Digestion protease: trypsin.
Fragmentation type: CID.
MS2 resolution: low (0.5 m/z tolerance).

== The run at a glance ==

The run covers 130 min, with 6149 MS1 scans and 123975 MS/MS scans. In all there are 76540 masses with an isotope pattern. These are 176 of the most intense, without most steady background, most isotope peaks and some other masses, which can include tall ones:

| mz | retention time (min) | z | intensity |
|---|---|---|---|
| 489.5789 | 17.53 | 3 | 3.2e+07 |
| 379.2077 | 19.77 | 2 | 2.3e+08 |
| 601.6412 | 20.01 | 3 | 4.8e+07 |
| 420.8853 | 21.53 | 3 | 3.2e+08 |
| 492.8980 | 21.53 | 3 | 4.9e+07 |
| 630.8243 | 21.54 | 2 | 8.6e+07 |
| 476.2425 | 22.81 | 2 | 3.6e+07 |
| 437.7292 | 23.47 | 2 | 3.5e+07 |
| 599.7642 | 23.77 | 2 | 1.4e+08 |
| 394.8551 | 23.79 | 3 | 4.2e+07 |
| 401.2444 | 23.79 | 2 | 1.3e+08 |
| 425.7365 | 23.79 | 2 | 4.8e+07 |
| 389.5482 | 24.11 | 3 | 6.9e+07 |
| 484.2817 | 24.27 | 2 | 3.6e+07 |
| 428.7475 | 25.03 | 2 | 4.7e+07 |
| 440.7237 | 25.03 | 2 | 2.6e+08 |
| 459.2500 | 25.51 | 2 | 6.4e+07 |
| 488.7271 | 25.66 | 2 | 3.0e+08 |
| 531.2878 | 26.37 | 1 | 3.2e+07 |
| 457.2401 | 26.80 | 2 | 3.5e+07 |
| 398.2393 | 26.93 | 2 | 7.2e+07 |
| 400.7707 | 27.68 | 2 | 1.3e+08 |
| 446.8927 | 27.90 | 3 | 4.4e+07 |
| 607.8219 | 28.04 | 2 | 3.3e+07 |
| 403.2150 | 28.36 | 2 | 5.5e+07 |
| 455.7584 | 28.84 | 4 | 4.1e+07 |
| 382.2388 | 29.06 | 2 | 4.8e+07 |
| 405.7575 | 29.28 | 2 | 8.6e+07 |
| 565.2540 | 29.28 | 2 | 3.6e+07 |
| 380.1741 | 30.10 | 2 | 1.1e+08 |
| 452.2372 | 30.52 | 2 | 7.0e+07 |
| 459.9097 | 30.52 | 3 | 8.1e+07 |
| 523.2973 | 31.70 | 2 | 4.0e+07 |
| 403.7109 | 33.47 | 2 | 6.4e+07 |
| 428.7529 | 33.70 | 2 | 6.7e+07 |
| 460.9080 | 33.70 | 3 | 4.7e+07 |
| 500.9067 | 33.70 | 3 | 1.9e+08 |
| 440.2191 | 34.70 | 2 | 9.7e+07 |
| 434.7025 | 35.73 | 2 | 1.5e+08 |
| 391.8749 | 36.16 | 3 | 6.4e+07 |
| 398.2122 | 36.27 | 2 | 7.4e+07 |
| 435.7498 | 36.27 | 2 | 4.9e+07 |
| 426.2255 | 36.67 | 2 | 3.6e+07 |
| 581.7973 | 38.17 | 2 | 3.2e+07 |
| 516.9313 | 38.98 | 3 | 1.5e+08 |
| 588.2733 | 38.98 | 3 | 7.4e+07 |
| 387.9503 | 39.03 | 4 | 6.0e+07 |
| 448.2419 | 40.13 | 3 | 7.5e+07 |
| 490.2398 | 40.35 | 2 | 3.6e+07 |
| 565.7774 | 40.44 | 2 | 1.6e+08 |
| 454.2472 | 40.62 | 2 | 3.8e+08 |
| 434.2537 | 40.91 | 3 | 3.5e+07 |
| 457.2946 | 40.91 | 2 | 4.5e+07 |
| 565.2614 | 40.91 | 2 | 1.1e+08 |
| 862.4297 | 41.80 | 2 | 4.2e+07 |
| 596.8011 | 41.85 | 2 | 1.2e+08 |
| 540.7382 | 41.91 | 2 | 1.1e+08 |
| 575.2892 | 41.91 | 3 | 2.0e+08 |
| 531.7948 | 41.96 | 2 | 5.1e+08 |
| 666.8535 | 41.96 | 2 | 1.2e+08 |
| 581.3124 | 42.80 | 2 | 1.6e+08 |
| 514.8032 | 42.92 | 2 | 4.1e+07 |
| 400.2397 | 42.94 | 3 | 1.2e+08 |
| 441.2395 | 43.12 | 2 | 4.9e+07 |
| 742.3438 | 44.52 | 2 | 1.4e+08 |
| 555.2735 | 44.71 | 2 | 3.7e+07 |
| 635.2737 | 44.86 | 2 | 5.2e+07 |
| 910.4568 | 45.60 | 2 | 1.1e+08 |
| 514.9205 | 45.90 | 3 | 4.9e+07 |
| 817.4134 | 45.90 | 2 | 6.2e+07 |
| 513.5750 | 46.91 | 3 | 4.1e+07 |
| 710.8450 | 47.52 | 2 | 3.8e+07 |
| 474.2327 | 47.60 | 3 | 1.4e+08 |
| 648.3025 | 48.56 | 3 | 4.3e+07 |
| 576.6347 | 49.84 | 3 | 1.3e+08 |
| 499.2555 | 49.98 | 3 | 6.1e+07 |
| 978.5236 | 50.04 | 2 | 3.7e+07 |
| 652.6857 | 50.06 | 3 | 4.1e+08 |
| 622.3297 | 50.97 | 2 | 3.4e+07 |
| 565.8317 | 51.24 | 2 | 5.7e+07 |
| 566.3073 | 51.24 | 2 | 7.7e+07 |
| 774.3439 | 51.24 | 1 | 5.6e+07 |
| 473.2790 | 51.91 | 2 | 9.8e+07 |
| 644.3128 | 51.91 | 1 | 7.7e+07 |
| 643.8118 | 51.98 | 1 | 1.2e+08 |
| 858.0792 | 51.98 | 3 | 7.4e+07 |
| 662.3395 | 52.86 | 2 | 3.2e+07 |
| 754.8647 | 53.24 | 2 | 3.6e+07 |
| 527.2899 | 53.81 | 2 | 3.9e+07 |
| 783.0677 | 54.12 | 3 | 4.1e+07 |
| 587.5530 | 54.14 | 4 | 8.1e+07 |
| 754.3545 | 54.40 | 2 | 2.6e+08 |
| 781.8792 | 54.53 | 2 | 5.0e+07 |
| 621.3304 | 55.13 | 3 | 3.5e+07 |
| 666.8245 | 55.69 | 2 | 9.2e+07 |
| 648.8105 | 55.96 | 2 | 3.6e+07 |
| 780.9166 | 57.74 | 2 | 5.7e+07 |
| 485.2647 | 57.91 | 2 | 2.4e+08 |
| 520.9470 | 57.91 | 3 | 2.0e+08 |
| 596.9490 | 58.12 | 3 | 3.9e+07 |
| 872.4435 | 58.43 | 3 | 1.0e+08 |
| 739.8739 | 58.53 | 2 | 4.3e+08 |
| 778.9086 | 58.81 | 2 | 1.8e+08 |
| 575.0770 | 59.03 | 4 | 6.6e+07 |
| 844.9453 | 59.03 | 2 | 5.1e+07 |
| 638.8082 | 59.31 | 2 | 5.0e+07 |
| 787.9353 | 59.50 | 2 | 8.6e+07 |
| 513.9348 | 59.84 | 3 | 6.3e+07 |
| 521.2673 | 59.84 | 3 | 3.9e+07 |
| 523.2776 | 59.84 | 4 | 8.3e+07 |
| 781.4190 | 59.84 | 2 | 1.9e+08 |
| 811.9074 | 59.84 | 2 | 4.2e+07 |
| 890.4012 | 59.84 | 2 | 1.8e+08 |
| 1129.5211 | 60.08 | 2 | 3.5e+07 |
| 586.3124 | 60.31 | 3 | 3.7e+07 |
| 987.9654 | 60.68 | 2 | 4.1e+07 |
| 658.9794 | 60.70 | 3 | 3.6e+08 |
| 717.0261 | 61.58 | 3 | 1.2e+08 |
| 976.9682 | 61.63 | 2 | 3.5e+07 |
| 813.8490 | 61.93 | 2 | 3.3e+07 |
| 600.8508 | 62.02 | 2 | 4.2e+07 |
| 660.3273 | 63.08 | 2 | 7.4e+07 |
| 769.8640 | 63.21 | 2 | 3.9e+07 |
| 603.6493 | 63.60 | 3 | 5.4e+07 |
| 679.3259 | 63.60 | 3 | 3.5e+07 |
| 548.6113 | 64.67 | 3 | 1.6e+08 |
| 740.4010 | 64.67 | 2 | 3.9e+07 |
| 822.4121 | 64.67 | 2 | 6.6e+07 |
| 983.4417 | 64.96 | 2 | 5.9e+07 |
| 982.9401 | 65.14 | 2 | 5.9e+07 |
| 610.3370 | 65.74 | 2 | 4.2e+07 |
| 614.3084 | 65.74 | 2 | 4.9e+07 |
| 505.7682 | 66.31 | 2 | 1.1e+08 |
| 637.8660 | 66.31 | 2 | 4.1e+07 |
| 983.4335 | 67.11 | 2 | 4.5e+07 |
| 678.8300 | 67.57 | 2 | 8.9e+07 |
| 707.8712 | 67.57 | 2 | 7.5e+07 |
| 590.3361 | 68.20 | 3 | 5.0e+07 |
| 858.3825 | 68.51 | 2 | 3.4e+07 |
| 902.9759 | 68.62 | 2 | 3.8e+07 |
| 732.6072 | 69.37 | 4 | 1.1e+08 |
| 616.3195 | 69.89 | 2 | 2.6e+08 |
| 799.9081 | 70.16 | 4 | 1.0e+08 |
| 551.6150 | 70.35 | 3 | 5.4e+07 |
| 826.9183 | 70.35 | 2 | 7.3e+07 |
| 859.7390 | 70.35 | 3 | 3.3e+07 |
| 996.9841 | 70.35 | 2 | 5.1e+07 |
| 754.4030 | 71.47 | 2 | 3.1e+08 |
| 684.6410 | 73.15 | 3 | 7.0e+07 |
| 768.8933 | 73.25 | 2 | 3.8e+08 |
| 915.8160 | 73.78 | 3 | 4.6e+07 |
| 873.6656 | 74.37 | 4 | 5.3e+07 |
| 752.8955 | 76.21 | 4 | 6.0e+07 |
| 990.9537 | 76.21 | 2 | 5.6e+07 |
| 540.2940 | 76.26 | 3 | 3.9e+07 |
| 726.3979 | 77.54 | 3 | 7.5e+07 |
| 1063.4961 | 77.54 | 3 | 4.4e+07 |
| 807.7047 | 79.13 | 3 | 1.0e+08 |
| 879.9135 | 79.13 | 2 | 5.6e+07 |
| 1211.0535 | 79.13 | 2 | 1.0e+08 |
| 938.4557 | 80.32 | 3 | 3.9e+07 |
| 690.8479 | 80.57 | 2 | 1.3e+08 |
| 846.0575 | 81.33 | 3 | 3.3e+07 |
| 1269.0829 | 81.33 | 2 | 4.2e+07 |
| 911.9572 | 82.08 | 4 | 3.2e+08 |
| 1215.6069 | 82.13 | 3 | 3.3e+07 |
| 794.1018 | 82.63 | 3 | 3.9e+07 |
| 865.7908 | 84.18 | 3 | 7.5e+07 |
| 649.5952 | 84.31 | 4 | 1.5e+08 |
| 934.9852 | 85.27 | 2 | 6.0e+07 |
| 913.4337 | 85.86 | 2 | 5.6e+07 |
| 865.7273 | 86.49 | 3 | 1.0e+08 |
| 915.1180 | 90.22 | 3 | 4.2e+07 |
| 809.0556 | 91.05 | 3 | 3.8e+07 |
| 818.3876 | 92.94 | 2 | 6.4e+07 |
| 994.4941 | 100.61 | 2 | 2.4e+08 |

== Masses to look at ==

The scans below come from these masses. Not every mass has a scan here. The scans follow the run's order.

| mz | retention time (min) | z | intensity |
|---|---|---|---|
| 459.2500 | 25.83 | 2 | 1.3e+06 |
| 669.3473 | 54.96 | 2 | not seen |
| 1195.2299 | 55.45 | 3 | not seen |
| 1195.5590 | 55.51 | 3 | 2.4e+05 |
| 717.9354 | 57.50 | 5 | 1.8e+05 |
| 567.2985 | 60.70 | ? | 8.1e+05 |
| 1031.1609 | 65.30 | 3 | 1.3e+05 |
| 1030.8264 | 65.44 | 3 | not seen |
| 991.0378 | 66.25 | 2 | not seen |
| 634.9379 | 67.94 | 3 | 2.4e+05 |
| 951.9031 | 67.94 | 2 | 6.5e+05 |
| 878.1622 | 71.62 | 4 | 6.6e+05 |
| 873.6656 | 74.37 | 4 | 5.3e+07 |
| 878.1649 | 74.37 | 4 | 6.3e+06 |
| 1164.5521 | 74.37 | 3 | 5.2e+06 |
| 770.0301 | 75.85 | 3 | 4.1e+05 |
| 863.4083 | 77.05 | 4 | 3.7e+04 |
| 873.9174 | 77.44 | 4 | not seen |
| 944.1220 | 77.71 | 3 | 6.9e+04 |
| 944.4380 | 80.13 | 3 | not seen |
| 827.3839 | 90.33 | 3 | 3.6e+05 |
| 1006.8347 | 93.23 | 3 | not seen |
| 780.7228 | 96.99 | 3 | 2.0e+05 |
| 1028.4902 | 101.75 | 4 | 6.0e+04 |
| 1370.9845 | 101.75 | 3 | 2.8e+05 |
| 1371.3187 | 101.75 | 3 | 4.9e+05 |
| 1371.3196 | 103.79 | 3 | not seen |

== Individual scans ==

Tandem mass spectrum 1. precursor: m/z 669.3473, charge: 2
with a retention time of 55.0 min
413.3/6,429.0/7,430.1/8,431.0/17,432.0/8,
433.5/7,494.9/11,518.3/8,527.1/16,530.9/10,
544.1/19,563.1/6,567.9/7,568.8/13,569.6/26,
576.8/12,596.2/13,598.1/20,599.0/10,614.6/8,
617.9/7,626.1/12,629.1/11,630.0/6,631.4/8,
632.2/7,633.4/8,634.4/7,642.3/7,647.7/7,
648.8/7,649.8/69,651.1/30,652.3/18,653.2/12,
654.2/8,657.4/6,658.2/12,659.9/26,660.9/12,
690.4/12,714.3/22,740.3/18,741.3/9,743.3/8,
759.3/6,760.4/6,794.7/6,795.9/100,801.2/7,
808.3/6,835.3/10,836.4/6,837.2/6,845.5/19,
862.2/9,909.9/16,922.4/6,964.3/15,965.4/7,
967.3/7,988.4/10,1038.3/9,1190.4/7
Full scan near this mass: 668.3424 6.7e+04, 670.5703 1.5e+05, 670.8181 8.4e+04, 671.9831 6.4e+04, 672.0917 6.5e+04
Suggested sequence: SLVANLAAANCYK
Chance of being right: 0.99
Alternatives: -
Peak labels:
y4+: 527.1
y5+: 598.1
y5+ M+1: 599.0
b8+ or y7+: 740.3
y9+: 967.3
y10+: 1038.3

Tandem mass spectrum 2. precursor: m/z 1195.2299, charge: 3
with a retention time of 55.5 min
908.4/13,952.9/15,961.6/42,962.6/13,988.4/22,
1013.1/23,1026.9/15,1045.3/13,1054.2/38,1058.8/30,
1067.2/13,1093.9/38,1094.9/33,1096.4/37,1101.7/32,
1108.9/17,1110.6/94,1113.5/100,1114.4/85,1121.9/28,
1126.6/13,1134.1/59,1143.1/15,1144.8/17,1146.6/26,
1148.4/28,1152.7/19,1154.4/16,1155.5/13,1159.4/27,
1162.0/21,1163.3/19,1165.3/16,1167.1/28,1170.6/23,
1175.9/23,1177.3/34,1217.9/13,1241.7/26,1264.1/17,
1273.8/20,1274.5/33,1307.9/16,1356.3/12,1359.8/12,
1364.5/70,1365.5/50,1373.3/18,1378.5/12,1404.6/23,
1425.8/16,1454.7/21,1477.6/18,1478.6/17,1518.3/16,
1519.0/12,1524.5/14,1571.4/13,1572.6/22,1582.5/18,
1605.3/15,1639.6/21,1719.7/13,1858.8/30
Suggested sequence: RESEKENYLSEHC(cam)PPLHIPGSMSEVQELC(cam)K
Chance of being right: 0.90
Alternatives: -
Peak labels:
y17++: 961.6
b17++: 1054.2
b19++: 1159.4
y21++: 1217.9
y22++: 1274.5
y23++: 1356.3
y12+: 1364.5
y13+ or y25++: 1477.6
b26++: 1518.3
b28++: 1639.6
b29++: 1719.7

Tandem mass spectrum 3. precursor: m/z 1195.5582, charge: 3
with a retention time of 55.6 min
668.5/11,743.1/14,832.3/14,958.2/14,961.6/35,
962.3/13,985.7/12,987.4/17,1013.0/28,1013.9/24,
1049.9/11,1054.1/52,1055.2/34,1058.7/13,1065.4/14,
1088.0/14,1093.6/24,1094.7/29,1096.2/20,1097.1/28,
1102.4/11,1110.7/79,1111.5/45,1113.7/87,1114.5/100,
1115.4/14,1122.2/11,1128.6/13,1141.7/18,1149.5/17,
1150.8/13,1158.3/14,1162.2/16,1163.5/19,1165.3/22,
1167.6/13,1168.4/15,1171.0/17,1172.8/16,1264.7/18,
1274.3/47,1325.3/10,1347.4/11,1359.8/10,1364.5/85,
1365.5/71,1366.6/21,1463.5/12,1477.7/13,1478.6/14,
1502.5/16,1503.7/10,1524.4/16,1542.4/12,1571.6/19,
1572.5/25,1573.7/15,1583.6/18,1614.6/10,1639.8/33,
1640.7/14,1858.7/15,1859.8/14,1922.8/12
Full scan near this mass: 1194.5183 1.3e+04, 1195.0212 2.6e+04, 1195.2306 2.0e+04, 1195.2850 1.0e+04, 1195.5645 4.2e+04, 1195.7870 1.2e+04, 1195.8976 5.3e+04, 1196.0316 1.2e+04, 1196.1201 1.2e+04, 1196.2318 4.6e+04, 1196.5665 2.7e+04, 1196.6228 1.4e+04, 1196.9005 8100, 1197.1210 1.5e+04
Suggested sequence: RESEKENYLSEHC(cam)PPLHIPGSMSEVQELC(cam)K selected as M+1
Chance of being right: 0.55
Alternatives: RESEKEN(deam)YLSEHC(cam)PPLHIPGSMSEVQELC(cam)K (prob. 0.25)
Deamidation and a 13C precursor both add about 1 Da.
Peak labels, taking the likeliest candidate:
y17++: 961.6
b16++ or y25+++: 985.7
b17++: 1054.1
b9+: 1149.5
y22++: 1274.3
y12+: 1364.5
y12+ M+1: 1365.5
y13+ or y25++: 1477.7
y14+: 1614.6

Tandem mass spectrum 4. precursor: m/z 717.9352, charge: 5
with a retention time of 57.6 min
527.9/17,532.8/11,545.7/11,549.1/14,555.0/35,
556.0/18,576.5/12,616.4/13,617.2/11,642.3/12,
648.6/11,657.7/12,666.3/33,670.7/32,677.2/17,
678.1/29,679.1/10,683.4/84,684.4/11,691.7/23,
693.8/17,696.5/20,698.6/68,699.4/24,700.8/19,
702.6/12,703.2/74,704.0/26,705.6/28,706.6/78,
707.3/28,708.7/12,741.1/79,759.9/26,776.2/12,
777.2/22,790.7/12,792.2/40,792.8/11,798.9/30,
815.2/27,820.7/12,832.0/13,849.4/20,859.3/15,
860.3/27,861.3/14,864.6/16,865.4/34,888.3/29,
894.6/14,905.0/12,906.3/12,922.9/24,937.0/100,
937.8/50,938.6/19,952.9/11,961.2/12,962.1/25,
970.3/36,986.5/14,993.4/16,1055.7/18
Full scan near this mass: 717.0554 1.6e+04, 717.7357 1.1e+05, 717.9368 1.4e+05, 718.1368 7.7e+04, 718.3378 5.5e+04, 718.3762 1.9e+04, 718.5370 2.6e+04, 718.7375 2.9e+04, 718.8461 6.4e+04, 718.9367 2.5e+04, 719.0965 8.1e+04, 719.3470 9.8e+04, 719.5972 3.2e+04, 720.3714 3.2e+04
Suggested sequence: RESEKENYLSEHC(cam)PPLHIPGSMSEVQ(deam)ELC(cam)K selected as M+1
Chance of being right: 0.80
Alternatives: -
Peak labels:
y5+: 678.1
y5+ M+1: 679.1
b11++ or y12++: 683.4
b17+++: 703.2
y19+++ or b18+++: 741.1
y6+: 777.2
b20+++: 792.2
b13++: 832.0
y15++: 865.4
y7+: 906.3
y17++: 962.1
y8+: 993.4

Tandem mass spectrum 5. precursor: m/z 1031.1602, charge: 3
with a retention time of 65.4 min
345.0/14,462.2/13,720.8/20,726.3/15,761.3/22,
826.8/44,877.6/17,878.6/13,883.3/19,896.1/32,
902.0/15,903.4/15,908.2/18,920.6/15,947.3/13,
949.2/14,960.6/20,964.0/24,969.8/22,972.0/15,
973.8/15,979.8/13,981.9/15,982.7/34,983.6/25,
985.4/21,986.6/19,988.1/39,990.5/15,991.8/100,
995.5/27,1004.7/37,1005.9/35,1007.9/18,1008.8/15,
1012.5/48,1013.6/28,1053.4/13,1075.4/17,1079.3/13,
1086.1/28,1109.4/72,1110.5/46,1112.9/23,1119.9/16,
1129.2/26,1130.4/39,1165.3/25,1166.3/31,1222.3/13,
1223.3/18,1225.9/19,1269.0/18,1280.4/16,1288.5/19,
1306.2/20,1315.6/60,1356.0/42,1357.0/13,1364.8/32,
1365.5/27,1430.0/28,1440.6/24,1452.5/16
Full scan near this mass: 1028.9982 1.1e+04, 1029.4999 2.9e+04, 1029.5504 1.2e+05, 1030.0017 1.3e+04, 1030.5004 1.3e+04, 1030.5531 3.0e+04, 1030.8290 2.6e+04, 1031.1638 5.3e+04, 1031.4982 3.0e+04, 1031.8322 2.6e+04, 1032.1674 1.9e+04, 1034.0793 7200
Suggested sequence: VITNQYNSPTGLYSSENISNFNNAVESK selected as M+1
Chance of being right: 0.75
Alternatives: -
Peak labels:
y4+: 462.2
y7+: 761.3
y16++: 902.0
b8-NH3+: 903.4
y8+: 908.2
b8+: 920.6
b18-H2O++: 982.7
b18++: 991.8
y20++: 1086.1
y10+: 1109.4
y10+ M+1: 1110.5
b12+: 1288.5
b24-H2O++: 1306.2
b24++: 1315.6
b25-H2O++: 1356.0
b25++: 1364.8

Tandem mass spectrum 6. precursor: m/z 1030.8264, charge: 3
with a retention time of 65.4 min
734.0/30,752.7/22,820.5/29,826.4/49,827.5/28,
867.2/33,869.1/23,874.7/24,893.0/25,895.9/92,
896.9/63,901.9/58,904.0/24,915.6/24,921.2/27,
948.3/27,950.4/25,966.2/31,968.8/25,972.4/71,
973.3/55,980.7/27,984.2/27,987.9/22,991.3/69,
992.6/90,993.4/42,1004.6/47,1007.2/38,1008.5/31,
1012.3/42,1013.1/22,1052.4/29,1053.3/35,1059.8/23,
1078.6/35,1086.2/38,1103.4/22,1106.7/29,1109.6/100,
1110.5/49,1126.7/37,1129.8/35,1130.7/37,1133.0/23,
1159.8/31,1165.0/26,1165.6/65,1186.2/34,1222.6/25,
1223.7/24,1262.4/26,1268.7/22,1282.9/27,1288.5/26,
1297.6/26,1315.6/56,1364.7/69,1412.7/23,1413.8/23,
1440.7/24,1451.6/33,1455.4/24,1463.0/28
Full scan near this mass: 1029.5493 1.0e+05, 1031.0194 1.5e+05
Suggested sequence: VITNQYNSPTGLYSSENISNFNNAVESK
Chance of being right: 0.90
Alternatives: -
Peak labels:
y15++: 820.5
b16-H2O++: 869.1
y16++: 901.9
b18++: 991.3
y20++: 1086.2
y10+: 1109.6
y10+ M+1: 1110.5
y21++: 1129.8
b21++: 1165.6
y11+: 1222.6
y11+ M+1: 1223.7
b12+: 1288.5
b24++: 1315.6
b25++: 1364.7
b13+: 1451.6

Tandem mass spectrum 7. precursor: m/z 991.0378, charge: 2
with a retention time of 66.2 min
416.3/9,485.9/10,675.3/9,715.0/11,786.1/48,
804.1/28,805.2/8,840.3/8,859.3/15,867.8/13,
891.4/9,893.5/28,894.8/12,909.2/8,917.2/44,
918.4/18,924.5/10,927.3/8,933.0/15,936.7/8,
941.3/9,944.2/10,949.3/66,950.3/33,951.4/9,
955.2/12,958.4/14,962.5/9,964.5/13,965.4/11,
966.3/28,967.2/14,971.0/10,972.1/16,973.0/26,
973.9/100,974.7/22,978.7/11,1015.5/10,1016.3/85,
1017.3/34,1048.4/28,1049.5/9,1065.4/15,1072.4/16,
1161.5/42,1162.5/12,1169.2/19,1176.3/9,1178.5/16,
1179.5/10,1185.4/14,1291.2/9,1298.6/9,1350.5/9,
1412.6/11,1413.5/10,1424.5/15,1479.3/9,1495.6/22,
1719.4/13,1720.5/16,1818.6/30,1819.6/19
Suggested sequence: DQLIVNLLKEEQ(deam)APQNK
Chance of being right: 0.60
Alternatives: -
Peak labels:
y4+: 485.9
b8-H2O+: 891.4
y8-NH3+: 927.3
y8+: 944.2
y9+: 1072.4
y10+: 1185.4
y11+: 1298.6
y12+: 1412.6
y12+ M+1: 1413.5
b12+: 1424.5
b13+: 1495.6

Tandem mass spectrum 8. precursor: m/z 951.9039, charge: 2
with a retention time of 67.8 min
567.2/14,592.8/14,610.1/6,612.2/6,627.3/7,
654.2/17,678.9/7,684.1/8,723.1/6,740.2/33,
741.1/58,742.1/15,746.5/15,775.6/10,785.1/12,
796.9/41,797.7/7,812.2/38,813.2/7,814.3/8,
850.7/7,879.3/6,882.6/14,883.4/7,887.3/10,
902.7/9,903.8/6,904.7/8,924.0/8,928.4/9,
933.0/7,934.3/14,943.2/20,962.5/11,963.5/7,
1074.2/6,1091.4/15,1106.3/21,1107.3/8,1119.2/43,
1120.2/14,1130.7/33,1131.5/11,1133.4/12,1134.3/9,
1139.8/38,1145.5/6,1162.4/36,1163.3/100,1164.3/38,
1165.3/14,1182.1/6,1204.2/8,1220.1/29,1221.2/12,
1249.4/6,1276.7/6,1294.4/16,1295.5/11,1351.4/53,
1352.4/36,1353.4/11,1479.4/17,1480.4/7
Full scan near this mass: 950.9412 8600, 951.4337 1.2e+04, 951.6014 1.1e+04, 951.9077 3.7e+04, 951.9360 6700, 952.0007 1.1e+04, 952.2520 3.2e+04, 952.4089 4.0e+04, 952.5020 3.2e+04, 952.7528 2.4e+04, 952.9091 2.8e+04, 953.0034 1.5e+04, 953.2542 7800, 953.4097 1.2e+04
Suggested sequence: YFLQGMGYMASSC(cam)MTR
Chance of being right: 0.99
Alternatives: -
Peak labels:
y4+: 567.2
y5+: 654.2
b6+: 740.2
y6+: 741.1
y6+ M+1: 742.1
y14++: 796.9
y7+: 812.2
y7+ M+1: 813.2
b9-NH3+: 1074.2
b9+: 1091.4
y9+: 1106.3
y9+ M+1: 1107.3
b10+: 1162.4
y10+: 1163.3
y10+ M+1: 1164.3
b11+: 1249.4
y11+: 1294.4
y11+ M+1: 1295.5
y12+: 1351.4
y12+ M+1: 1352.4
y13+: 1479.4
y13+ M+1: 1480.4

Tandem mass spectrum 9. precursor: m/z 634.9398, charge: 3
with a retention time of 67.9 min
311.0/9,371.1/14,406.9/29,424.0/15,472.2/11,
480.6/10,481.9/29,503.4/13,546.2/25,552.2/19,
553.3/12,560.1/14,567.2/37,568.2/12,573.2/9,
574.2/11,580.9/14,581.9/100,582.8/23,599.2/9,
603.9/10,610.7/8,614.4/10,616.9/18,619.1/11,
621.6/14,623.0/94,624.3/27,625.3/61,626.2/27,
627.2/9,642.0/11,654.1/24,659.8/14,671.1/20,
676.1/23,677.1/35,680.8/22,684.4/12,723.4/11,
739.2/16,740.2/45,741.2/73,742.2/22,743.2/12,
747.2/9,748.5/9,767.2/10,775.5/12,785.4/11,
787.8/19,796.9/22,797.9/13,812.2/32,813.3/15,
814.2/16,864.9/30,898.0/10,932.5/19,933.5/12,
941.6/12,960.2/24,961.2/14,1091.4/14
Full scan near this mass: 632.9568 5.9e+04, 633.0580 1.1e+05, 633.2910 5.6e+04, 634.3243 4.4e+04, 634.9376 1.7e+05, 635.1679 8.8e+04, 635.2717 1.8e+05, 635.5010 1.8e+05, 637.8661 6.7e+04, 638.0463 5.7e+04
Same neutral mass as scan 8, in a different charge state and at about the same time. Recurring here: that scan's b9+, y4+, y5+, y6+, y7+ and y14++.
Suggested sequence: YFLQGMGYMASSC(cam)MTR
Chance of being right: 0.99
Alternatives: -
Peak labels:
b2+: 311.0
y3+ or y7++: 406.9
b3+: 424.0
y8++: 472.2
b8++: 480.6
b9++: 546.2
b4+: 552.2
y4+: 567.2
y4+ M+1: 568.2
b10++ or y10++: 581.9
b11++: 625.3
y5+: 654.1
y12++: 676.1
b6+ or y13++: 740.2
y6+: 741.2
y6+ M+1: 742.2
y14++: 796.9
y7+: 812.2
y7+ M+1: 813.3
b14++: 814.2
b15++: 864.9
b8+: 960.2
b8+ M+1: 961.2
b9+: 1091.4

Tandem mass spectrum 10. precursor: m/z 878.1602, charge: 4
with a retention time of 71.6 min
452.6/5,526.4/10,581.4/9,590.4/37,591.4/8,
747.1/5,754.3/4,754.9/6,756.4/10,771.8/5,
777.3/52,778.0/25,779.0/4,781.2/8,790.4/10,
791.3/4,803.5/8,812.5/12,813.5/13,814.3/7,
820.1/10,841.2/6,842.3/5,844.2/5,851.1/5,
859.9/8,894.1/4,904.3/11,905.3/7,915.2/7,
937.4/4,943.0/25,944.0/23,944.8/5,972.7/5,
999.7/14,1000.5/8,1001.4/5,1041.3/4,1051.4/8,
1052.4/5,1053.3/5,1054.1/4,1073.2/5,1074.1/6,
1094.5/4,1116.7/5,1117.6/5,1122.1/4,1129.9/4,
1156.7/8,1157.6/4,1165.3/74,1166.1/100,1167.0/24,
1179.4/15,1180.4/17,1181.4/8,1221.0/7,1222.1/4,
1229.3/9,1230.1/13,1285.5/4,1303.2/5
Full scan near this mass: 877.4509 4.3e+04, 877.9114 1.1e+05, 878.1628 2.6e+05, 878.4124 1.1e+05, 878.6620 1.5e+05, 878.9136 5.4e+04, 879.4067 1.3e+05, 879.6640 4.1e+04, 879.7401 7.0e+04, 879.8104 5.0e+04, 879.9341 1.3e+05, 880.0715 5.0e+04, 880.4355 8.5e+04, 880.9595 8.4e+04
Suggested sequence: FRC(cam)PETLFQPSFIGM(ox)ESAGIHETTYN(deam)SIMK selected as M+1
Chance of being right: 0.40
Alternatives: FRC(cam)PETLFQ(deam)PSFIGM(ox)ESAGIHETTYNSIMK selected as M+1 (prob. 0.15)
Peak labels, taking the likeliest candidate:
b7++: 452.6
b8++: 526.4
b9++: 590.4
y6+: 756.4
y21+++ or y14++: 777.3
b13++: 812.5
y22+++: 820.1
b7+: 904.3
b7+ M+1: 905.3
y18++: 999.7
b8+: 1051.4
b8+ M+1: 1052.4
y21++: 1165.3
b9+: 1179.4
y22++: 1230.1
y23++: 1303.2

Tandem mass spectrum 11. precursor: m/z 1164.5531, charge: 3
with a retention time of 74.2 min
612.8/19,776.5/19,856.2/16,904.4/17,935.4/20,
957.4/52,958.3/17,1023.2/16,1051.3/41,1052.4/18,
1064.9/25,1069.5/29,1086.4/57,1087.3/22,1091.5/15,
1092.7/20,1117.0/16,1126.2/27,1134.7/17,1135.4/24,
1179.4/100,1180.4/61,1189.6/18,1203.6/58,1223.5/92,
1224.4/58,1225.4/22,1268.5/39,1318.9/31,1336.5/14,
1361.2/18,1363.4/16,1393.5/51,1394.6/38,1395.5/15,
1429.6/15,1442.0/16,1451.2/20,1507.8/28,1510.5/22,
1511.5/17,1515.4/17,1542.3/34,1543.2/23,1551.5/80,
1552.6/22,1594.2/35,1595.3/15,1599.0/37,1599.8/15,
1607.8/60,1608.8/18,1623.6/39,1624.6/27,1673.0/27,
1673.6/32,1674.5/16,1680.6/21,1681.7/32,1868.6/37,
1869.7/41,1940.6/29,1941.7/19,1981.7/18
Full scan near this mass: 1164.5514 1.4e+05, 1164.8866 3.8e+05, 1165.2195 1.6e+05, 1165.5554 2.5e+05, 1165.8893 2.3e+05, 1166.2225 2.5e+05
Suggested sequence: FRC(cam)PETLFQPSFIGMESAGIHETTYNSIMK
Chance of being right: 0.99
Alternatives: -
Peak labels:
y14++: 776.5
y7+: 856.2
b7+: 904.4
y8+: 957.4
y8+ M+1: 958.3
b8+: 1051.3
b8+ M+1: 1052.4
y19++: 1064.9
b19-H2O++: 1069.5
y9+: 1086.4
y9+ M+1: 1087.3
b20++: 1135.4
b9+: 1179.4
b9+ M+1: 1180.4
b21++: 1203.6
y10+: 1223.5
y10+ M+1: 1224.4
b22++: 1268.5
b23++: 1318.9
y11+: 1336.5
b11+: 1363.4
y12+: 1393.5
y12+ M+1: 1394.6
b25-NH3++ or b25-H2O++: 1442.0
b26++: 1507.8
b12+: 1510.5
b12+ M+1: 1511.5
y14+: 1551.5
y14+ M+1: 1552.6
b28++: 1607.8
b13+: 1623.6
b13+ M+1: 1624.6
b29++: 1673.6
y15+ or b14+: 1680.6
y17+: 1868.6
y17+ M+1: 1869.7
b16+: 1940.6
b16+ M+1: 1941.7
y18+: 1981.7

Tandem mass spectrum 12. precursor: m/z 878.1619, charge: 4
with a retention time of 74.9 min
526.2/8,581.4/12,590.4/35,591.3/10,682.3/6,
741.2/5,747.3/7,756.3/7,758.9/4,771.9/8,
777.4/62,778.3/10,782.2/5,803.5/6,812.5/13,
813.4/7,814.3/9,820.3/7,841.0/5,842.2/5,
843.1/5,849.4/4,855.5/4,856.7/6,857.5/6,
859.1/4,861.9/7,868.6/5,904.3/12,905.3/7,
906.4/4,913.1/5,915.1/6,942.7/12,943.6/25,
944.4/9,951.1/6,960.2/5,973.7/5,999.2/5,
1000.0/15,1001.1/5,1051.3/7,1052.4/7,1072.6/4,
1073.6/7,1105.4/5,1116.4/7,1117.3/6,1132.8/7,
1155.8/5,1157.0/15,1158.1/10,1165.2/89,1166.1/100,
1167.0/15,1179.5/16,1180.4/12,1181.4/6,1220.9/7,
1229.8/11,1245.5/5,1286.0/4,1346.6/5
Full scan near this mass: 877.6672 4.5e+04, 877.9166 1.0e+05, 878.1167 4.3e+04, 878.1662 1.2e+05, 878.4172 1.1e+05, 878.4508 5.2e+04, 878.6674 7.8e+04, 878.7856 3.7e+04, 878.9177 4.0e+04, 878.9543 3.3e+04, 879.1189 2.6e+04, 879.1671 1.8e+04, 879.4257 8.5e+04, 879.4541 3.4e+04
Suggested sequence: FRC(cam)PETLFQPSFIGM(ox)ESAGIHETTYN(deam)SIMK selected as M+1
Chance of being right: 0.90
Alternatives: -
Peak labels:
b8++: 526.2
b9-H2O++: 581.4
b9++: 590.4
y6+: 756.3
y21+++: 777.4
b13++: 812.5
y7+: 857.5
b7+: 904.3
b7+ M+1: 905.3
y17++: 943.6
y18++: 1000.0
b8+: 1051.3
y19++: 1073.6
y21++: 1165.2
b9+: 1179.5
b9+ M+1: 1180.4
y22++: 1229.8

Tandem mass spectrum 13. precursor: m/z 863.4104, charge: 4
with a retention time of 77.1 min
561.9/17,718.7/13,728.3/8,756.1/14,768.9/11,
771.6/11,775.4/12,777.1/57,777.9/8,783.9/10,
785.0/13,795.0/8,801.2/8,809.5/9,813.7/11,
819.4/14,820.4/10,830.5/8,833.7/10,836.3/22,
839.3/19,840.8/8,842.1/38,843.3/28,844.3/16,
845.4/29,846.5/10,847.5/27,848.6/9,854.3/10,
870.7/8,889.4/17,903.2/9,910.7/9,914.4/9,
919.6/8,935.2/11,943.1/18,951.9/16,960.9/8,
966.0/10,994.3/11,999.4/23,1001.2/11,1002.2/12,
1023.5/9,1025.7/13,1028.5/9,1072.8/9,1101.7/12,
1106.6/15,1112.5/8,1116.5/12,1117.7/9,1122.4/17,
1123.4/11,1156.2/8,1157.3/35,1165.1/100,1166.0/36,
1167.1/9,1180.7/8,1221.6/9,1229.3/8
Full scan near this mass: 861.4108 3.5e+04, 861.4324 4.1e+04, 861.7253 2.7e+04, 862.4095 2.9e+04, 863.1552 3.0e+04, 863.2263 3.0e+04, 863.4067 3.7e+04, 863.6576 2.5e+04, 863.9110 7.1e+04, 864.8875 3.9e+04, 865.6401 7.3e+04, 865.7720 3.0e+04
Suggested sequence: FRCPETLFQPSFIGMESAGIHETTYNSIM(ox)K
Chance of being right: 0.80
Alternatives: FRCPETLFQPSFIGM(ox)ESAGIHETTYNSIMK (prob. 0.10)
The peaks do not settle the modification site.
Peak labels, taking the likeliest candidate:
b9++: 561.9
y21+++: 777.1
b21-H2O+++: 777.9
b7+: 847.5
b7+ M+1: 848.6
y16++: 914.4
y18++: 999.4
b20++: 1106.6
y20++: 1116.5
b9+: 1122.4
b9+ M+1: 1123.4
y21++: 1165.1
y10-H2O+: 1221.6
y22++: 1229.3

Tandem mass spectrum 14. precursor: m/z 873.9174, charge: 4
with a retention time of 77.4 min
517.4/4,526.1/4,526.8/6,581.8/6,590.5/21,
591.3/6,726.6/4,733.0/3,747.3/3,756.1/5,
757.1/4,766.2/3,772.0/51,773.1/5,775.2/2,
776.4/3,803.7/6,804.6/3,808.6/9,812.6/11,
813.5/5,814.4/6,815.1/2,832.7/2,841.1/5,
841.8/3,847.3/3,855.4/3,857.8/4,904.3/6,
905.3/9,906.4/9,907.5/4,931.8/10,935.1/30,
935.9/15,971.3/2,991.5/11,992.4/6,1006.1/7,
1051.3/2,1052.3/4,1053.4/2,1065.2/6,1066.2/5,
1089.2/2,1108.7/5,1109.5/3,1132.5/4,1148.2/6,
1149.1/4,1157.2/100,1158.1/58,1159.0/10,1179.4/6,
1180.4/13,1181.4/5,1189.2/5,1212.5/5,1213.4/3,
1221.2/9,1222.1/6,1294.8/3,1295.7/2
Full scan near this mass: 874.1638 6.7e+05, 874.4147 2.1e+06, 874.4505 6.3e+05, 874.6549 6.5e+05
Suggested sequence: FRC(cam)PETLFQPSFIGMESAGIHETTYNSIMK selected as M+1
Chance of being right: 0.35
Alternatives: -
Peak labels:
b9++: 590.5
y21+++: 772.0
y22-H2O+++: 808.6
b13++: 812.6
b7+: 904.3
y16++ or b15++: 906.4
y17++ or y25+++: 935.1
y18++: 991.5
y19++: 1065.2
y20++: 1108.7
y21++: 1157.2
b9+: 1179.4
y22++: 1221.2
y23++: 1294.8

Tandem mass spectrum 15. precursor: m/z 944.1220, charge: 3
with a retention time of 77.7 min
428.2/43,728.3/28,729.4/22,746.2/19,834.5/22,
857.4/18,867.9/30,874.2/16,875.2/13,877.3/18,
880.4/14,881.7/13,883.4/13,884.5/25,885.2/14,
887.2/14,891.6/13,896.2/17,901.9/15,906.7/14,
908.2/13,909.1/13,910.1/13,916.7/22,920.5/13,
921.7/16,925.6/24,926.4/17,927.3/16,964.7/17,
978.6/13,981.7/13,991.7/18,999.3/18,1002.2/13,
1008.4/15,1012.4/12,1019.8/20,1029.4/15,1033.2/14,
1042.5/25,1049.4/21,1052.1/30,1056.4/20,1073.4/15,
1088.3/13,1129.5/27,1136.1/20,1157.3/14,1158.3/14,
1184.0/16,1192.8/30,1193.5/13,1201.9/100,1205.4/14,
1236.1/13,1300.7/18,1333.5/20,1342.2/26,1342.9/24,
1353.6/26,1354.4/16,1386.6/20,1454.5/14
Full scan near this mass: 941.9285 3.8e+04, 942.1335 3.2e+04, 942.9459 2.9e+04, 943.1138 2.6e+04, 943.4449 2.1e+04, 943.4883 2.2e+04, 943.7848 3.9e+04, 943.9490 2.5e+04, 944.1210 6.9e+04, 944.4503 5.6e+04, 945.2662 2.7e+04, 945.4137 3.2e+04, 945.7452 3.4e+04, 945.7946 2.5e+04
Suggested sequence: IVEYLQSYDEITAM(ox)TGDGVNDAPALK selected as M+1
Chance of being right: 0.90
Alternatives: -
Peak labels:
y4+: 428.2
y7+: 728.3
b6+: 746.2
y9+: 884.5
y10+ or y19++: 999.3
b18++: 1002.2
y20++ or b19-H2O++: 1042.5
y11+: 1056.4
y12+ or b21-H2O++: 1157.3
b22++: 1201.9
b25++: 1342.2
b11+: 1353.6
b12+: 1454.5

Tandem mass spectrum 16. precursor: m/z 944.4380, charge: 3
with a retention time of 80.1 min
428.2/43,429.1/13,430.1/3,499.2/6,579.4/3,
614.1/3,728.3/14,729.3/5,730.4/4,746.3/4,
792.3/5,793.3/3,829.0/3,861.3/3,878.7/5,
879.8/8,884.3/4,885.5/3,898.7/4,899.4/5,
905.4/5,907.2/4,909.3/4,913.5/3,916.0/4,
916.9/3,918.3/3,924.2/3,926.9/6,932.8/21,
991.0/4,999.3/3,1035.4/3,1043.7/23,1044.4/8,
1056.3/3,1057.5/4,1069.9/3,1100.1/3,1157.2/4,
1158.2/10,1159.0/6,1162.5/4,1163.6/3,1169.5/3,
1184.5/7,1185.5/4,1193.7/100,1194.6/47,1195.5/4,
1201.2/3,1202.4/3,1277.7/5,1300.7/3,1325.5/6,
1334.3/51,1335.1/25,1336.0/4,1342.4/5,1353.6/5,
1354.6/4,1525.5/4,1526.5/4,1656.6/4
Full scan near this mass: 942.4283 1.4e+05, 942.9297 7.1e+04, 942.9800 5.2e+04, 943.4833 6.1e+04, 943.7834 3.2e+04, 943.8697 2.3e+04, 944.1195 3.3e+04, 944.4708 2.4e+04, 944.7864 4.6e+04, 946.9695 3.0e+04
Suggested sequence: IVEYLQSYDEITAM(ox)TGDGVN(deam)DAPALK selected as M+1
Chance of being right: 0.55
Alternatives: IVEYLQ(deam)SYDEITAM(ox)TGDGVN(deam)DAPALK (prob. 0.15)
Deamidation and a 13C precursor both add about 1 Da.
Peak labels, taking the likeliest candidate:
y4+: 428.2
y4+ M+1: 429.1
y5+: 499.2
b6-H2O+: 728.3
b6+: 746.3
b16++: 916.0
y19++: 999.3
y11+: 1057.5
b11+: 1353.6
b11+ M+1: 1354.6

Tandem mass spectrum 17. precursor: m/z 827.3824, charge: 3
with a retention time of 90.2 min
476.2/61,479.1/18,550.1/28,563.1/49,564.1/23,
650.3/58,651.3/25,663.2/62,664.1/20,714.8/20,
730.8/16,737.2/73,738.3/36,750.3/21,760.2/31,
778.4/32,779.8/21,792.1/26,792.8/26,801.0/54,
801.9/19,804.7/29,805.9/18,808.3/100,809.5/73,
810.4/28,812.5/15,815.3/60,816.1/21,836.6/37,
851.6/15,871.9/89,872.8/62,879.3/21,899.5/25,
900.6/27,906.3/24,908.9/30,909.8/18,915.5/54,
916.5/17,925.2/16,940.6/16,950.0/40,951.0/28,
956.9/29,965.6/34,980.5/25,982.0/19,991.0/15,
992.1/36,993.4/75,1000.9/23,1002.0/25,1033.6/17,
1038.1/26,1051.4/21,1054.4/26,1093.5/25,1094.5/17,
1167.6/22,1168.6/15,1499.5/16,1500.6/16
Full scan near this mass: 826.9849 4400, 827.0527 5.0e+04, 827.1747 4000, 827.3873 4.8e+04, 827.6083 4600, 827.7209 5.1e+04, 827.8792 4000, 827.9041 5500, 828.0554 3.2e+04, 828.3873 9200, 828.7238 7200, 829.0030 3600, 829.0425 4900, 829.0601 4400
Suggested sequence: FDVEFVDEGSTSMDLFEAWKK
Chance of being right: 0.45
Alternatives: -
Peak labels:
b10++: 563.1
b6+: 737.2
b6+ M+1: 738.3
y13++: 750.3
y20+++: 778.4
y6+: 808.3
y14++: 815.3
y9+ or b20++: 1167.6
y13+: 1499.5
y13+ M+1: 1500.6

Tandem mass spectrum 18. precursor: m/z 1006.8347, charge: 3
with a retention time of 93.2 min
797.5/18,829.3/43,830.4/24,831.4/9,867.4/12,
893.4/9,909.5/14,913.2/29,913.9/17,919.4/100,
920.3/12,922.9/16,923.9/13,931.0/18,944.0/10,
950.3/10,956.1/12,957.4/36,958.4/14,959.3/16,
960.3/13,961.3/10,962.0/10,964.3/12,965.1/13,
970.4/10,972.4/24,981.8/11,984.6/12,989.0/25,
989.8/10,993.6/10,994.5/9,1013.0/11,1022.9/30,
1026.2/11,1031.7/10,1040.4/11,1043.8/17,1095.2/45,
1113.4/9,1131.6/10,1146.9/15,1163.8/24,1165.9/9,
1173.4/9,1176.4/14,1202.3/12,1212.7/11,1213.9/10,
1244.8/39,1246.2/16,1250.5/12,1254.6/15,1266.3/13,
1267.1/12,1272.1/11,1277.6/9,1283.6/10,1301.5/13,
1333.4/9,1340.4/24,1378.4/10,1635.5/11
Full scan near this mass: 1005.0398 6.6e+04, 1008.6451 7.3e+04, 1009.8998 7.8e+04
Suggested sequence: DFPGIYTTINAHQWSETVQPIMEALR selected as M+1
Chance of being right: 0.60
Alternatives: DFPGIYTTINAHQ(deam)WSETVQPIMEALR (prob. 0.10); DFPGIYTTIN(deam)AHQWSETVQPIMEALR (prob. 0.05)
Peak labels, taking the likeliest candidate:
y7+: 829.3
y7+ M+1: 830.4
y15++: 913.2
y24+++: 919.4
b16++: 931.0
y8+: 957.4
y8+ M+1: 958.4
b17++: 981.8
b19++: 1095.2
y21++: 1244.8
y22++: 1301.5
y24++: 1378.4

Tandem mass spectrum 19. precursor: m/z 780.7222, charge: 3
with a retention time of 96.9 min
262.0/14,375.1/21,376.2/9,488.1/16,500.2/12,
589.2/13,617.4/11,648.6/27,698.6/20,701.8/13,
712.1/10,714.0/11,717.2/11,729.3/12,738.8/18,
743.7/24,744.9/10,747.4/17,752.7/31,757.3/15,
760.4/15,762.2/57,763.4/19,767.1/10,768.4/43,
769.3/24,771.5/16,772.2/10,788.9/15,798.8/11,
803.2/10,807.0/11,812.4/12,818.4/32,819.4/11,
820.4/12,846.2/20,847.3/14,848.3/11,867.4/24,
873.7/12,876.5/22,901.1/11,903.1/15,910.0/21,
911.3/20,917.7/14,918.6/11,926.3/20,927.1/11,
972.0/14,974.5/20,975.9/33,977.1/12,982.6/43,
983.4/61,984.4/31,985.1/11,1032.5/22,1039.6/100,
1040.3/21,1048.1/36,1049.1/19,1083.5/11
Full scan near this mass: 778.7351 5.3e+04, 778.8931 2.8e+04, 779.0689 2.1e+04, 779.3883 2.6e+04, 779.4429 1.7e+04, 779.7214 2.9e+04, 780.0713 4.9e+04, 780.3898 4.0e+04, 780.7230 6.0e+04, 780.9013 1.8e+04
Suggested sequence: EVAAFAQFGSDLDAATQQ(deam)LLSR selected as M+1
Chance of being right: 0.70
Alternatives: EVAAFAQFGSDLDAATQ(deam)Q(deam)LLSR (prob. 0.15)
Peak labels, taking the likeliest candidate:
y2+: 262.0
y3+: 375.1
b5-H2O+: 500.2
b6+: 589.2
y5+: 617.4
b14++: 712.1
b7+: 717.2
b15++: 747.4
y8+ or b18-H2O++: 917.7
b19++: 983.4
y18++: 985.1
b20++: 1039.6

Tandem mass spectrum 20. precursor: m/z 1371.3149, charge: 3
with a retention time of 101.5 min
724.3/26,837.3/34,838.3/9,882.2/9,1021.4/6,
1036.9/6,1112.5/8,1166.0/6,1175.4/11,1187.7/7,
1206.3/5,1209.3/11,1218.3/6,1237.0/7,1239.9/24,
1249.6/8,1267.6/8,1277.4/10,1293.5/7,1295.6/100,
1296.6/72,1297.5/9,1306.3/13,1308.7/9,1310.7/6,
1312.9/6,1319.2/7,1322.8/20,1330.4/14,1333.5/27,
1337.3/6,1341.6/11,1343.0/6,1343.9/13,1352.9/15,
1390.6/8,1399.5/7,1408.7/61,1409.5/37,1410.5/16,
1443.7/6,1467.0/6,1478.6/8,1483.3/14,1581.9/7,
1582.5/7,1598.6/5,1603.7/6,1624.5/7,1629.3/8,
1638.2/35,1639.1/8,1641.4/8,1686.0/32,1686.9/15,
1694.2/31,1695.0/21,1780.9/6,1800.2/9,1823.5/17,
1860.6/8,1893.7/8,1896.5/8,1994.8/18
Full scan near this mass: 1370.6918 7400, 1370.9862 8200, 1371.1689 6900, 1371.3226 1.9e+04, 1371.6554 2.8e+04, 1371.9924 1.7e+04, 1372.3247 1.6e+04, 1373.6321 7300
Suggested sequence: KQ(deam)GEEEEEEEEEEEEEILEENLLPFTIIPNPLAGR
Chance of being right: 0.55
Alternatives: KQGEEEEEEEEEEEEEILEEN(deam)LLPFTIIPNPLAGR (prob. 0.15)
The peaks do not settle the modification site.
Peak labels, taking the likeliest candidate:
y7+: 724.3
y8+: 837.3
y8+ M+1: 838.3
b10+: 1218.3
y12+: 1295.6
y12+ M+1: 1296.6
b11-NH3+: 1330.4
b22-NH3++ or b22-H2O++: 1343.9
b22++: 1352.9
y13-H2O+: 1390.6
y13+: 1408.7
y13+ M+1: 1409.5
b26++: 1581.9
b27-H2O++: 1629.3
b27++: 1638.2
y28++: 1641.4
b28-H2O++ or b28-NH3++: 1686.0
b28++: 1695.0
b30++: 1800.2
b32-H2O++: 1896.5

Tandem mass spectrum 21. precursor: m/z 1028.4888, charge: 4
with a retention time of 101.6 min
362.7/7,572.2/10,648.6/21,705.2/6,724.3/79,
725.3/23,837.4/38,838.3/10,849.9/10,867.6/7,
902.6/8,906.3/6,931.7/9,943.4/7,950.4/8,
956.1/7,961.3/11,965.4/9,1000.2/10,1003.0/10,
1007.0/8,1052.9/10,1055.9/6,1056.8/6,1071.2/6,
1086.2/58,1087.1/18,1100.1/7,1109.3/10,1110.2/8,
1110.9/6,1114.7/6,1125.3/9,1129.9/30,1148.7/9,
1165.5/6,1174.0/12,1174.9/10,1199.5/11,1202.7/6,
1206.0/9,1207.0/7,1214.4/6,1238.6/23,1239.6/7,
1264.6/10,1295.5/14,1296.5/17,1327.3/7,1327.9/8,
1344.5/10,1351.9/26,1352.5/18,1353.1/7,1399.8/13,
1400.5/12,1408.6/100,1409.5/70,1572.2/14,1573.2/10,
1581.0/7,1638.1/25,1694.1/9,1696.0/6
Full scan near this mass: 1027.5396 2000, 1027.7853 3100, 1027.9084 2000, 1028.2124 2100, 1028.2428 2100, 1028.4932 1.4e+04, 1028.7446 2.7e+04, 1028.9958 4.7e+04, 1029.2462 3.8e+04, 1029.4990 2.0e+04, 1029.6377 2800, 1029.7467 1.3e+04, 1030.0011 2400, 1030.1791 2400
Suggested sequence: KQGEEEEEEEEEEEEEILEENLLPFTIIPNPLAGR
Chance of being right: 0.90
Alternatives: -
Peak labels:
y7++: 362.7
b5+: 572.2
y12++: 648.6
y7+: 724.3
y7+ M+1: 725.3
y8+: 837.4
y8+ M+1: 838.3
b15++: 931.7
y9+: 950.4
b17++: 1052.9
b9-NH3+: 1071.2
b18++: 1109.3
y20++: 1125.3
b19++: 1174.0
b20++: 1238.6
y12+ or b21++: 1295.5
b22++: 1351.9
b23-H2O++ or b23-NH3++: 1399.8
y13+ or b23++: 1408.6
b26-H2O++: 1572.2
b26++: 1581.0
b27++: 1638.1
b28++: 1694.1

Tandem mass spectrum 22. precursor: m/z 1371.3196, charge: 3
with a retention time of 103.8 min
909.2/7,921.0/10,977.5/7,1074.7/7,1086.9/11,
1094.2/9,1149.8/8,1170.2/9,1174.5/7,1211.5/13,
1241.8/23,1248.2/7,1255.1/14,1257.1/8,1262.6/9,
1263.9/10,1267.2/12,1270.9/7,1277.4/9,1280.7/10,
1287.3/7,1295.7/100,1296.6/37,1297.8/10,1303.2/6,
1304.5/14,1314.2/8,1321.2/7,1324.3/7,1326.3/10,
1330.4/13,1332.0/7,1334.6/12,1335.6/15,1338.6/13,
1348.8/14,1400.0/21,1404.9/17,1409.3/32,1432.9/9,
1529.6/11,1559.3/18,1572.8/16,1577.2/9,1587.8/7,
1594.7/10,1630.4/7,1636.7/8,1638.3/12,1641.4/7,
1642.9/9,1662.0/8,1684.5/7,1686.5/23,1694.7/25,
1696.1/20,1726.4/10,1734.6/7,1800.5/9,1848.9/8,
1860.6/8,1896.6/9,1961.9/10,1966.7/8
Suggested sequence: KQ(deam)GEEEEEEEEEEEEEILEENLLPFTIIPNPLAGR
Chance of being right: 0.20
Alternatives: KQGEEEEEEEEEEEEEILEEN(deam)LLPFTIIPNPLAGR (prob. 0.15); KQGEEEEEEEEEEEEEILEENLLPFTIIPNPLAGR selected as M+1 (prob. 0.05)
Peak labels, taking the likeliest candidate:
b19++: 1174.5
b21-H2O++: 1287.3
y12+: 1295.7
y12+ M+1: 1296.6
b23++: 1409.3
b26-H2O++: 1572.8
y27++: 1577.2
b27++: 1638.3
y28++: 1641.4
b28++: 1694.7
b14+: 1734.6
b30++: 1800.5
b31++: 1848.9
b32-H2O++: 1896.6

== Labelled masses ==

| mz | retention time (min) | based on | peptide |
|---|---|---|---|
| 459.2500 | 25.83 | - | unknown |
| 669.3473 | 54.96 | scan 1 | SLVANLAAANCYK |
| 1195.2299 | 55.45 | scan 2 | RESEKENYLSEHC(cam)PPLHIPGSMSEVQELC(cam)K |
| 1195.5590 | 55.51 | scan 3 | RESEKENYLSEHC(cam)PPLHIPGSMSEVQELC(cam)K selected as M+1 (uncertain) |
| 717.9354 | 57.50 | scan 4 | RESEKENYLSEHC(cam)PPLHIPGSMSEVQ(deam)ELC(cam)K selected as M+1 (uncertain) |
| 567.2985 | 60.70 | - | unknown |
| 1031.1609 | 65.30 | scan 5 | VITNQYNSPTGLYSSENISNFNNAVESK selected as M+1 (uncertain) |
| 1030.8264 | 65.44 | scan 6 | VITNQYNSPTGLYSSENISNFNNAVESK |
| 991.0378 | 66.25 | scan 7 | DQLIVNLLKEEQ(deam)APQNK (uncertain) |
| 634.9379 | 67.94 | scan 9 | YFLQGMGYMASSC(cam)MTR |
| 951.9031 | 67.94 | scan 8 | YFLQGMGYMASSC(cam)MTR |
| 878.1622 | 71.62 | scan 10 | FRC(cam)PETLFQPSFIGM(ox)ESAGIHETTYN(deam)SIMK selected as M+1 (only a guess) |
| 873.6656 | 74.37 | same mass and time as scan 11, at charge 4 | FRC(cam)PETLFQPSFIGMESAGIHETTYNSIMK |
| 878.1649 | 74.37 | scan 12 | FRC(cam)PETLFQPSFIGM(ox)ESAGIHETTYN(deam)SIMK selected as M+1 |
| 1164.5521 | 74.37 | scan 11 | FRC(cam)PETLFQPSFIGMESAGIHETTYNSIMK |
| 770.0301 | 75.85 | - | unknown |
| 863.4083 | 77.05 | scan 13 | FRCPETLFQPSFIGMESAGIHETTYNSIM(ox)K (site uncertain) |
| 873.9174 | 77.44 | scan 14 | FRC(cam)PETLFQPSFIGMESAGIHETTYNSIMK selected as M+1 (only a guess) |
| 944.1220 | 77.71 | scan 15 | IVEYLQSYDEITAM(ox)TGDGVNDAPALK selected as M+1 |
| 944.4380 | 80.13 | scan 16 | IVEYLQSYDEITAM(ox)TGDGVN(deam)DAPALK selected as M+1 (uncertain) |
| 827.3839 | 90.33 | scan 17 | FDVEFVDEGSTSMDLFEAWKK (only a guess) |
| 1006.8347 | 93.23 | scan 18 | DFPGIYTTINAHQWSETVQPIMEALR selected as M+1 (uncertain) |
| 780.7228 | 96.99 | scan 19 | EVAAFAQFGSDLDAATQQ(deam)LLSR selected as M+1 (modification uncertain) |
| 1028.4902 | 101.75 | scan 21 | KQGEEEEEEEEEEEEEILEENLLPFTIIPNPLAGR |
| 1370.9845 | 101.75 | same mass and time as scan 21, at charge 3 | KQGEEEEEEEEEEEEEILEENLLPFTIIPNPLAGR |
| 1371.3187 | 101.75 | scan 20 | KQ(deam)GEEEEEEEEEEEEEILEENLLPFTIIPNPLAGR (uncertain) |
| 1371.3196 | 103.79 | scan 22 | KQ(deam)GEEEEEEEEEEEEEILEENLLPFTIIPNPLAGR (only a guess) |